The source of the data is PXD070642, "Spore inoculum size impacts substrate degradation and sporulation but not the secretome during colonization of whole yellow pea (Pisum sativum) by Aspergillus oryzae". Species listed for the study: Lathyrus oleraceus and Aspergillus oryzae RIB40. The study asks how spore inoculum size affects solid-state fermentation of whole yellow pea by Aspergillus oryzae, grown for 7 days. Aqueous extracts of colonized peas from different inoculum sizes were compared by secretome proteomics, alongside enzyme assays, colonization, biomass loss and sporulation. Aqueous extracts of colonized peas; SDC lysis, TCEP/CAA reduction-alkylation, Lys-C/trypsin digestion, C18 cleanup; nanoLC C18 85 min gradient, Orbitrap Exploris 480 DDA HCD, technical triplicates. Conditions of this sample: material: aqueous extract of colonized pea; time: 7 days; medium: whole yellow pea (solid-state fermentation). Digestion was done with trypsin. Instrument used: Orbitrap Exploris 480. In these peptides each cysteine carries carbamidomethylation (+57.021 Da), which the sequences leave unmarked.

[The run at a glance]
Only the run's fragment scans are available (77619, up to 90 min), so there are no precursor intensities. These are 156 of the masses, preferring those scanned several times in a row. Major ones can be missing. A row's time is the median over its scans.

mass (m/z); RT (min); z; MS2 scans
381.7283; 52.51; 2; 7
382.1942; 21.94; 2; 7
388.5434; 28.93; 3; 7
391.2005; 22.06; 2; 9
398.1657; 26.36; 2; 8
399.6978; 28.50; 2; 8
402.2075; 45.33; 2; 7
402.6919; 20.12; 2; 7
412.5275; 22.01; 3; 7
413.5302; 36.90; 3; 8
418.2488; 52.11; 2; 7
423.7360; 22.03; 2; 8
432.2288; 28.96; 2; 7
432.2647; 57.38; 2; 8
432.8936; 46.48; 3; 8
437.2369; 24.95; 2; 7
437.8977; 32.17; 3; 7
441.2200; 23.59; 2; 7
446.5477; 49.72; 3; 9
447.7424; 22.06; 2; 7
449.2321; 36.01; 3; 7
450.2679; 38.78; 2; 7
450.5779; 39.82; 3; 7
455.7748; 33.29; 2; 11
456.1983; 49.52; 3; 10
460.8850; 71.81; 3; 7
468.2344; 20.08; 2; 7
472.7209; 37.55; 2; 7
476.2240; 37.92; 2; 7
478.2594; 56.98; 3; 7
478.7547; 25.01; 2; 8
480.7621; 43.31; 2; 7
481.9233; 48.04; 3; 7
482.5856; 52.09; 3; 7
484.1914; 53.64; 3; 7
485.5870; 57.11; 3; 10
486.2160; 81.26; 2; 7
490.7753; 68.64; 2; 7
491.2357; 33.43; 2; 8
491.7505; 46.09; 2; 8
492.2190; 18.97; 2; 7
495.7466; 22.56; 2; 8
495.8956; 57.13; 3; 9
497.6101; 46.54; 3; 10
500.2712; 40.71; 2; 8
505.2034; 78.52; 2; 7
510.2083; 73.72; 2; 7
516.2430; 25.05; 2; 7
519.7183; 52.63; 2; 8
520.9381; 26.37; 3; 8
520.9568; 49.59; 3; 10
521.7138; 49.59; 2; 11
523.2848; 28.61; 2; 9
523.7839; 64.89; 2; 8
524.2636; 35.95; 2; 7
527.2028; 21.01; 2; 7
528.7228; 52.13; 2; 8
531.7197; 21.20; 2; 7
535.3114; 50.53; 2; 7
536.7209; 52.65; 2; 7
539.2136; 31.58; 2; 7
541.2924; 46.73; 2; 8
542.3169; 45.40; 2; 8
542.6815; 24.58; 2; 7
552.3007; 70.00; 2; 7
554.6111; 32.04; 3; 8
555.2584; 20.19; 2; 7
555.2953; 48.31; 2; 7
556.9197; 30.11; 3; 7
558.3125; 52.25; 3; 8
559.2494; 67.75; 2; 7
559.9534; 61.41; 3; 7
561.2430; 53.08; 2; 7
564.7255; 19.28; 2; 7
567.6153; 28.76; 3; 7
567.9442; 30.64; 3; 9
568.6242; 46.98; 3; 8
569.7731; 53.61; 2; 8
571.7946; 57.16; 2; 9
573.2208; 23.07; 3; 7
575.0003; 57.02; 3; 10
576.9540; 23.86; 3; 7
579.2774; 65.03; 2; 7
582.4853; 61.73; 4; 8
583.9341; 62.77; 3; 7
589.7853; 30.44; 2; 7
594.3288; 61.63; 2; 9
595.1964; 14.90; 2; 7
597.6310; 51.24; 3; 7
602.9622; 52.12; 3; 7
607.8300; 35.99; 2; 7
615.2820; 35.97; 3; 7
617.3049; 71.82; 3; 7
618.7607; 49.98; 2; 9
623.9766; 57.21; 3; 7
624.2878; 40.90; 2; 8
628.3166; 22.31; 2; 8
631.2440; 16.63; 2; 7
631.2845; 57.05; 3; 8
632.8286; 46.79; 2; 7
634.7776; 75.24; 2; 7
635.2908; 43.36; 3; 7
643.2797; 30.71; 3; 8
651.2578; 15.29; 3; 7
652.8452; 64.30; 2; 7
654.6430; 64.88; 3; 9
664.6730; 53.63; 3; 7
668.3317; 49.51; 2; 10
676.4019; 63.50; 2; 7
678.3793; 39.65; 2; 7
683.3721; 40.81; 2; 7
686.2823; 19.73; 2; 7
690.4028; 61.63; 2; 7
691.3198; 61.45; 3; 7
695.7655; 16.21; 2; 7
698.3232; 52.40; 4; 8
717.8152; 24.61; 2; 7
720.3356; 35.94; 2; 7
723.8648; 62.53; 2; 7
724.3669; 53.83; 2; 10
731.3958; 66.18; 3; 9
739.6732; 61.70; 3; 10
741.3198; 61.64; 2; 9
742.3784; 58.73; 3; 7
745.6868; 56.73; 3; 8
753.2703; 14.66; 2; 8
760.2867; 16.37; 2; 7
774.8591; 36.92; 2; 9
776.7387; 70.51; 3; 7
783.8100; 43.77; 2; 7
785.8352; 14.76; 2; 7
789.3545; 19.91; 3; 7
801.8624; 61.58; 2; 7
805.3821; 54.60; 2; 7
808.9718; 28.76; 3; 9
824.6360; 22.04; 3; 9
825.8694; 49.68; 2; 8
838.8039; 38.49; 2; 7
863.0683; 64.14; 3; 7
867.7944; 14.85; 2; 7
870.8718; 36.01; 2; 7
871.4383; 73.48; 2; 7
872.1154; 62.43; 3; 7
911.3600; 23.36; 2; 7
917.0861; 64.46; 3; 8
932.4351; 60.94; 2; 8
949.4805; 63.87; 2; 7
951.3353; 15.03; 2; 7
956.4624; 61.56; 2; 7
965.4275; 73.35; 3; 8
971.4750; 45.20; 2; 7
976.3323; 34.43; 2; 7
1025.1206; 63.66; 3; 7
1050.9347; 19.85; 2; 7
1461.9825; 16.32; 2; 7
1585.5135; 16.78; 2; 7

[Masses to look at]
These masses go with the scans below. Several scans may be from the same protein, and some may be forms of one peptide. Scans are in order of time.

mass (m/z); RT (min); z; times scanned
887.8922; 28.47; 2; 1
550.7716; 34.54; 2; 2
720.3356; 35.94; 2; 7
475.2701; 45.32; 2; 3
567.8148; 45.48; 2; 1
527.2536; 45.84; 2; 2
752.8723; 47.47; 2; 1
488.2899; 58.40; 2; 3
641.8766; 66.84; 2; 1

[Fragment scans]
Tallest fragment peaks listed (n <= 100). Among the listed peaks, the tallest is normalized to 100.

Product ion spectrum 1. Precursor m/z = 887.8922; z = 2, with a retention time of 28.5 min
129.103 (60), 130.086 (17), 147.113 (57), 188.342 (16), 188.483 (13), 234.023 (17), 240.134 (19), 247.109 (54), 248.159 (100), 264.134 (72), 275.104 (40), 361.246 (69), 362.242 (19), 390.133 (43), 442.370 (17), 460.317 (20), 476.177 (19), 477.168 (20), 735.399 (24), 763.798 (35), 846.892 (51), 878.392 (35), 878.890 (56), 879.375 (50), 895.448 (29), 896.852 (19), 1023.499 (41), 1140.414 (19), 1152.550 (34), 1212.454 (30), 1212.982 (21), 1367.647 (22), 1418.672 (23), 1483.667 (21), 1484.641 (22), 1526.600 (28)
Interpretation: QYDSQEQCM(+15.99)QVLTK with an M+1 precursor
Certainty: near certain
Ions assigned: 129.103 y1-18 | 130.086 y1-17 | 147.113 y1 | 248.159 y2 | 264.134 a2 | 275.104 b2-17 | 361.246 y3 | 390.133 b3-17 | 460.317 y4 | 476.177 b4-18 | 477.168 b4-17 | 735.399 y6 | 878.392 precursor-18^2 | 878.890 precursor-17^2 | 895.448 y7 | 1023.499 y8 | 1152.550 y9 | 1367.647 y11 | 1418.672 y12-64 | 1526.600 b12

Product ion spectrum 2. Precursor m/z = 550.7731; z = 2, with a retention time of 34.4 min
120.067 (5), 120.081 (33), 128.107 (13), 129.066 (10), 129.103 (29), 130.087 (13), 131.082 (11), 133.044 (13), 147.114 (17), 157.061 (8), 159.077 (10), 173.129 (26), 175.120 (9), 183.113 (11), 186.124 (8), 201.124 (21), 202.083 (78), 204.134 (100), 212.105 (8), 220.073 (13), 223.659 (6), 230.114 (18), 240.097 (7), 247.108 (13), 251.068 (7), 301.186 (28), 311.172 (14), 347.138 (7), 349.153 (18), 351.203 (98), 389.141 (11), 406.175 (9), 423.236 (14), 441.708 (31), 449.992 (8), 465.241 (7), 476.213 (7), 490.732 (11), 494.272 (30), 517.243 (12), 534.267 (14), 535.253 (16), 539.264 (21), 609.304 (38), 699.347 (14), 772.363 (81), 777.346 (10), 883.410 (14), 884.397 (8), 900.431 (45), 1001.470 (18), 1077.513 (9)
Interpretation: VTQYDATFR
Certainty: near certain
Ions assigned: 120.081 immonium F | 173.129 a2 | 175.120 y1 | 183.113 b2-18 | 201.124 b2 | 301.186 a3 | 311.172 b3-18 | 423.236 y3 | 441.708 y7-18^2 | 494.272 y4 | 609.304 y5 | 772.363 y6 | 900.431 y7 | 1001.470 y8

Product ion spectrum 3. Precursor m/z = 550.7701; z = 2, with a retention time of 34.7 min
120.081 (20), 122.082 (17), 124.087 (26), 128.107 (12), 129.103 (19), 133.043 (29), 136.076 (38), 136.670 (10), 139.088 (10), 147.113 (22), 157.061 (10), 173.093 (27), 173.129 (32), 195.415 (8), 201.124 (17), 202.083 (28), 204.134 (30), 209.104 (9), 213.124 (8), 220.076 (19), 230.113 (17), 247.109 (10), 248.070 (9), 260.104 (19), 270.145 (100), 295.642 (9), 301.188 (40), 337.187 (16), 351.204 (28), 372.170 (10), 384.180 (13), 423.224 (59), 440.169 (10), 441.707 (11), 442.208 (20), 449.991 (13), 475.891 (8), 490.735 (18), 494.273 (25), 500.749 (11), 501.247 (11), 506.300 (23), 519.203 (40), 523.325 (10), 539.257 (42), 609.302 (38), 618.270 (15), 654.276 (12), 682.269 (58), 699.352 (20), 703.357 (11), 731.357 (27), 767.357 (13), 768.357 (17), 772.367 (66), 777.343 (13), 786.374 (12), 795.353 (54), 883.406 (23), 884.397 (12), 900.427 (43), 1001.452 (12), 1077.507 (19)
The same precursor as scan 2 and at about the same time. The peaks in common include scan 2's b2, y4, y5, y6 and y7.
Interpretation: VTQYDATFR
Certainty: near certain
Ions assigned: 120.081 immonium F | 136.076 immonium Y | 173.129 a2 | 201.124 b2 | 301.188 a3 | 441.707 y7-18^2 | 442.208 y7-17^2 | 494.273 y4 | 501.247 y8^2 | 609.302 y5 | 772.367 y6 | 883.406 y7-17 | 900.427 y7

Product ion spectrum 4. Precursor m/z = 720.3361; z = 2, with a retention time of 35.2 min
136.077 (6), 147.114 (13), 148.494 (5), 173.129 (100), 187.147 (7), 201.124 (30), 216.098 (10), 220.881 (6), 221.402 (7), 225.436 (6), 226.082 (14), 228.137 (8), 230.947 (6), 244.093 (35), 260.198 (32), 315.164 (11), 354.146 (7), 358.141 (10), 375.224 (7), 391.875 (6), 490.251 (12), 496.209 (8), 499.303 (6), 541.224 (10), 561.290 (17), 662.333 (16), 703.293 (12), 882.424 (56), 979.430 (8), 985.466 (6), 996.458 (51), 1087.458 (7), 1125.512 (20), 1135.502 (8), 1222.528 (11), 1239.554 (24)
Interpretation: unassigned

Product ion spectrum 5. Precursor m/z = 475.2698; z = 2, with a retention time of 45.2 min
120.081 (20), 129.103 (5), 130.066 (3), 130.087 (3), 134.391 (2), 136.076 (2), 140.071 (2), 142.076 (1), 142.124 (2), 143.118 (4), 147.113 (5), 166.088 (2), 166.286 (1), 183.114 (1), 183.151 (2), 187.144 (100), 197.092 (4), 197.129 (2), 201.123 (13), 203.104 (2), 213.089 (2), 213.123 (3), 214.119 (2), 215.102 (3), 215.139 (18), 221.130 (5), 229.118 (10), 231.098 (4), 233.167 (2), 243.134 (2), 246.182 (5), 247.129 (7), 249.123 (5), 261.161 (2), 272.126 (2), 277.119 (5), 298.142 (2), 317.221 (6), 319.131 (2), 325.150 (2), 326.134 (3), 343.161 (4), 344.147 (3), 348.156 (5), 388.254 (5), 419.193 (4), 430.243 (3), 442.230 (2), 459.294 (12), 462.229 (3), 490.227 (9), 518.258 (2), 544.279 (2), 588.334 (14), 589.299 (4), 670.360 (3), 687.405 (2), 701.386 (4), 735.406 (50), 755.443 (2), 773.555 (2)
Interpretation: TLFEAAAVK
Certainty: near certain
Ions assigned: 120.081 immonium F | 129.103 y1-18 | 130.087 y1-17 | 147.113 y1 | 187.144 a2 | 197.129 b2-18 | 214.119 internal-AAA | 215.139 b2 | 233.167 internal-LF-28 | 246.182 y2 | 249.123 internal-FE-28 | 261.161 internal-LF | 272.126 internal-EAA | 277.119 internal-FE | 317.221 y3 | 343.161 internal-EAAA | 348.156 internal-FEA | 388.254 y4 | 419.193 internal-FEAA | 459.294 y5 | 544.279 b5-18 | 588.334 y6 | 735.406 y7

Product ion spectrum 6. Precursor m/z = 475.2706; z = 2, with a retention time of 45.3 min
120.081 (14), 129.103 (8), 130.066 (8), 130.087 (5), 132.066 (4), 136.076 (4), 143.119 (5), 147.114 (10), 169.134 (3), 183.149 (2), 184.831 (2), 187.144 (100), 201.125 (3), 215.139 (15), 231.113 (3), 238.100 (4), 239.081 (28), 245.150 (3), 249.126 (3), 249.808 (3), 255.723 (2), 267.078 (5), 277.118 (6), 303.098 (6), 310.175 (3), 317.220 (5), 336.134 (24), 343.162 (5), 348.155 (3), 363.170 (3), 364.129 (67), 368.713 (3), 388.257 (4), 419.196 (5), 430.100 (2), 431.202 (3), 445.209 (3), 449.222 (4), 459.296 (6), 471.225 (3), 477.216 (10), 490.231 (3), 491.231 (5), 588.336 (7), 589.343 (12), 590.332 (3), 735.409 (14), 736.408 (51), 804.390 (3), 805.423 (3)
Same precursor as scan 5 and at about the same time. The peaks in common include scan 5's b2, y1, y3, y4, y5, y6 and y7.
Interpretation: TLFEAAAVK
Certainty: near certain
Ions assigned: 120.081 immonium F | 129.103 y1-18 | 130.087 y1-17 | 147.114 y1 | 187.144 a2 | 215.139 b2 | 317.220 y3 | 343.162 internal-EAAA | 348.155 internal-FEA | 388.257 y4 | 419.196 internal-FEAA | 459.296 y5 | 588.336 y6 | 735.409 y7

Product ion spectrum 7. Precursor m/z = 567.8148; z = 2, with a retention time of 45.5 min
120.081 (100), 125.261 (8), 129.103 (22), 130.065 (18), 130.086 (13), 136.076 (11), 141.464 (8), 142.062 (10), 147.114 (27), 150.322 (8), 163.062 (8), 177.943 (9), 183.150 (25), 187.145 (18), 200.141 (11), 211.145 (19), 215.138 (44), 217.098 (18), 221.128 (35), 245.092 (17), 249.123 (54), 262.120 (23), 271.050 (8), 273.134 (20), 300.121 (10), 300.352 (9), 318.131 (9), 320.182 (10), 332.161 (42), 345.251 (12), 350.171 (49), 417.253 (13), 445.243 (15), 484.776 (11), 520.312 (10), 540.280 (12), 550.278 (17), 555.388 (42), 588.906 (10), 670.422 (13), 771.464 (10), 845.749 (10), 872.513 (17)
Interpretation: FNTTDPIVVK with an M+1 precursor
Certainty: near certain
Ions assigned: 120.081 immonium F | 129.103 y1-18 | 130.086 y1-17 | 147.114 y1 | 245.092 b2-17 | 262.120 b2 | 300.121 internal-TTD-18 | 318.131 internal-TTD | 345.251 y3 | 484.776 y9-18^2 | 555.388 y5 | 670.422 y6 | 771.464 y7 | 872.513 y8

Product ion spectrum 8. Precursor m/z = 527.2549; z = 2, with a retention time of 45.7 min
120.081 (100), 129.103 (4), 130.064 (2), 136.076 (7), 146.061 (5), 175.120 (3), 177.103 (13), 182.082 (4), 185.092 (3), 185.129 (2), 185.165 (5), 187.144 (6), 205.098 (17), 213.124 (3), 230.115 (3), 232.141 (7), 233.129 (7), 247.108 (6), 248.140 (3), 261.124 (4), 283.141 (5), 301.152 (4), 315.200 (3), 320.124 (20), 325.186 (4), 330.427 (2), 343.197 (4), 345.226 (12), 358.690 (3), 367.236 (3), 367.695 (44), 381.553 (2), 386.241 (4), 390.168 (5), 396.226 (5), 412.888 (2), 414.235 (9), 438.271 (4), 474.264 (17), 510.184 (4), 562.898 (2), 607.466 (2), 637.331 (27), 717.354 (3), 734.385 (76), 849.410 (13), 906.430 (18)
Interpretation: FGDPYELGR
Certainty: near certain
Ions assigned: 120.081 immonium F | 136.076 immonium Y | 175.120 y1 | 177.103 a2 | 205.098 b2 | 232.141 y2 | 233.129 internal-PY-28 | 261.124 internal-PY | 320.124 b3 | 345.226 y3 | 358.690 y6-18^2 | 367.695 y6^2 | 390.168 internal-PYE | 474.264 y4 | 637.331 y5 | 717.354 y6-17 | 734.385 y6 | 849.410 y7 | 906.430 y8

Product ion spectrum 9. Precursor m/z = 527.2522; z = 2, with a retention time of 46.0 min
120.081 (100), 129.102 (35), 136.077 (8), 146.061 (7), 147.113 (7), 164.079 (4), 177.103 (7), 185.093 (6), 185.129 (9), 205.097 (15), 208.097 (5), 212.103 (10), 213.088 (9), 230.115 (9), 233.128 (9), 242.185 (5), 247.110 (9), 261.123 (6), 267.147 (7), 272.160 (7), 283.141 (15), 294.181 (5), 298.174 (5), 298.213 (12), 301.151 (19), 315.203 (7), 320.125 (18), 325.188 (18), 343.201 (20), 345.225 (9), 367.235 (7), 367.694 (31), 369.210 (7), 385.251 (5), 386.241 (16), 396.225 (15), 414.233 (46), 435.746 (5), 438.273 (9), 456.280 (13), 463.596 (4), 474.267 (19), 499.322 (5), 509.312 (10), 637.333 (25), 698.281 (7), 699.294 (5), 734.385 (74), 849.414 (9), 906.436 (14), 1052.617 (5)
Same precursor as scan 8 and at about the same time. Shared peaks include scan 8's b3, y3, y4, y5, y6, y6^2, y7 and y8.
Interpretation: FGDPYELGR
Certainty: near certain
Ions assigned: 120.081 immonium F | 136.077 immonium Y | 177.103 a2 | 185.093 internal-DP-28 | 205.097 b2 | 213.088 internal-DP | 233.128 internal-PY-28 | 261.123 internal-PY | 320.125 b3 | 345.225 y3 | 367.694 y6^2 | 474.267 y4 | 637.333 y5 | 734.385 y6 | 849.414 y7 | 906.436 y8

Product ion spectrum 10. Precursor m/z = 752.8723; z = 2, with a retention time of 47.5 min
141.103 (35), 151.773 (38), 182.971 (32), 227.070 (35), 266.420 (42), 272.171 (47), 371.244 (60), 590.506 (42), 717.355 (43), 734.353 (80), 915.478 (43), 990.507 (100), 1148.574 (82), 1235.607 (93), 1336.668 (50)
Interpretation: APTSGTGSVFNDVPR
Certainty: near certain
Ions assigned: 141.103 a2 | 272.171 y2 | 371.244 y3 | 717.355 y14^2 | 915.478 y8-18 | 990.507 y9 | 1148.574 y11 | 1235.607 y12 | 1336.668 y13

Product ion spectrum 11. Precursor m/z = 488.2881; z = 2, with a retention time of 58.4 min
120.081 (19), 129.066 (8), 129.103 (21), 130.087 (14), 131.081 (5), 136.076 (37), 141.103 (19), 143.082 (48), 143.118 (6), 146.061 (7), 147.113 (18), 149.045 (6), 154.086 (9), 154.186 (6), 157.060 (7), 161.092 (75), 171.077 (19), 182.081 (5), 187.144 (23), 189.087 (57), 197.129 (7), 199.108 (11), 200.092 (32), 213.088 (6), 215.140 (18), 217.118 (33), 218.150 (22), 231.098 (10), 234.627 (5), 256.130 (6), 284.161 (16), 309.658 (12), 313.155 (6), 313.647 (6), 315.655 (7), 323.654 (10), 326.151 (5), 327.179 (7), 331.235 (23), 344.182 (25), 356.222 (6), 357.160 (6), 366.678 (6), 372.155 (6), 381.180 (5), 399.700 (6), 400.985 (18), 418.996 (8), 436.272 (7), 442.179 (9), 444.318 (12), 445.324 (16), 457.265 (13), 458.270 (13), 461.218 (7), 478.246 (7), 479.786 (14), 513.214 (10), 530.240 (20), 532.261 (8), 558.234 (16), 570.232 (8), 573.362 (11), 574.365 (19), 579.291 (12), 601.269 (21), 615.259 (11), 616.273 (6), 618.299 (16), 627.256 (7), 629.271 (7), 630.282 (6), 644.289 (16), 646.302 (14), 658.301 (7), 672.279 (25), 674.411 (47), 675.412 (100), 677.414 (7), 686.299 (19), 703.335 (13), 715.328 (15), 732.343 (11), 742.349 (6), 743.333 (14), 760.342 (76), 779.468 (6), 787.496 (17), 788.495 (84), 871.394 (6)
Interpretation: STLTELLAK
Certainty: near certain
Ions assigned: 129.103 y1-18 | 130.087 y1-17 | 147.113 y1 | 161.092 a2 | 171.077 b2-18 | 189.087 b2 | 218.150 y2 | 284.161 b3-18 | 331.235 y3 | 344.182 internal-LTE | 356.222 internal-ELL | 444.318 y4 | 457.265 internal-LTEL | 532.261 b5 | 573.362 y5 | 674.411 y6 | 787.496 y7

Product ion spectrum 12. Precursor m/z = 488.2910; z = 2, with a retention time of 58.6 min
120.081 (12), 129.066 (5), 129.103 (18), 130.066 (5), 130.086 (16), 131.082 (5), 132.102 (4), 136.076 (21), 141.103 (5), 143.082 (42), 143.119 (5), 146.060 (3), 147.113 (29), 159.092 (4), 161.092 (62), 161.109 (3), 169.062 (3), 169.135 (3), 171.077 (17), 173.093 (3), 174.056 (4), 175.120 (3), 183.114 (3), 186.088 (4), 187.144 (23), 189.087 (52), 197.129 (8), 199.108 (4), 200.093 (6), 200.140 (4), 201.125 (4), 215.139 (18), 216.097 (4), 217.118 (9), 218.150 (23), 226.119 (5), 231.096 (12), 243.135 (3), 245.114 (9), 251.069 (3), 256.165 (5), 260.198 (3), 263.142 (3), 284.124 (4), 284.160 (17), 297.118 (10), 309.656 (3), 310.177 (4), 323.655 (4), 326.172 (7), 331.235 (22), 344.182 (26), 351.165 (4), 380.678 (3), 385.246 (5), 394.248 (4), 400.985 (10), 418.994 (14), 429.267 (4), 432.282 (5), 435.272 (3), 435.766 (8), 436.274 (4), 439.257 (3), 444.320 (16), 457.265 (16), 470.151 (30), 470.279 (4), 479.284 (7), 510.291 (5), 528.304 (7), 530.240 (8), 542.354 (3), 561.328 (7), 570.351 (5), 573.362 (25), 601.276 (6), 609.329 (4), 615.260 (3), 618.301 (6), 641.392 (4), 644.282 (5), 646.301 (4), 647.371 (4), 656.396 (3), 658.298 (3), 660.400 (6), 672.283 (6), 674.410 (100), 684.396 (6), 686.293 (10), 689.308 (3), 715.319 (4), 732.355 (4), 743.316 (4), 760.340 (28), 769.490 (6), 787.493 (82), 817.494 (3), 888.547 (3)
Same precursor as scan 11 and at about the same time. The peaks in common include scan 11's b2, y1, y2, y3, y4, y5, y6 and y7.
Interpretation: STLTELLAK
Certainty: near certain
Ions assigned: 129.103 y1-18 | 130.086 y1-17 | 147.113 y1 | 161.092 a2 | 171.077 b2-18 | 187.144 internal-TL-28 | 189.087 b2 | 197.129 internal-TL-18 | 200.140 y2-18 | 201.125 y2-17 | 215.139 internal-TL | 218.150 y2 | 231.096 internal-TE | 243.135 internal-EL | 284.160 b3-18 | 326.172 internal-LTE-18 | 331.235 y3 | 344.182 internal-LTE | 385.246 y7-18^2 | 394.248 y7^2 | 435.766 y8-18^2 | 444.320 y4 | 457.265 internal-LTEL | 479.284 precursor-18^2 | 573.362 y5 | 656.396 y6-18 | 674.410 y6 | 769.490 y7-18 | 787.493 y7 | 888.547 y8

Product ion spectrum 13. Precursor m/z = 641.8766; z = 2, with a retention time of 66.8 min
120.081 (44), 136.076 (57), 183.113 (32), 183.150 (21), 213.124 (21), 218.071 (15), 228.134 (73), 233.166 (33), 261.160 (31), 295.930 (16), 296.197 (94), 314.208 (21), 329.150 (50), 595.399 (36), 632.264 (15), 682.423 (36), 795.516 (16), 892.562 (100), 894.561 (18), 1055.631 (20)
Interpretation: LNYPLSPPILR
Certainty: near certain
Ions assigned: 136.076 immonium Y | 228.134 b2 | 595.399 y5 | 682.423 y6 | 795.516 y7 | 892.562 y8 | 1055.631 y9

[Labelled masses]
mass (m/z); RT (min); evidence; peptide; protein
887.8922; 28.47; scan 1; QYDSQEQCM(+15.99)QVLTK with an M+1 precursor; DNA, SC003 (Q2ULH3)
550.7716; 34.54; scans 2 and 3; VTQYDATFR; DNA, SC003 (Q2ULH3)
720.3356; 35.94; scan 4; unassigned; -
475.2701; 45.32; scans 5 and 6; TLFEAAAVK; DNA, SC003 (Q2ULH3)
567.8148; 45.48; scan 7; FNTTDPIVVK with an M+1 precursor; DNA, SC003 (Q2ULH3)
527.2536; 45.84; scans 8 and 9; FGDPYELGR; DNA, SC003 (Q2ULH3)
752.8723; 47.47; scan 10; APTSGTGSVFNDVPR; melO
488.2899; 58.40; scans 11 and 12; STLTELLAK; DNA, SC003 (Q2ULH3)
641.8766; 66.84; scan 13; LNYPLSPPILR; melO

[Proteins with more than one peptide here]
- Scans 1, 2, 3, 5, 6, 7, 8, 9, 11 and 12: 6 peptides of DNA, SC003 (AO090003000412, Q2ULH3). These scans cover residues 165-173, 181-208, 224-237 and 241-249 of its 314 residues.
- Scans 10 and 13: 2 peptides of Tyrosinase (melO, Q00234). These scans cover residues 415-440 of its 539 residues.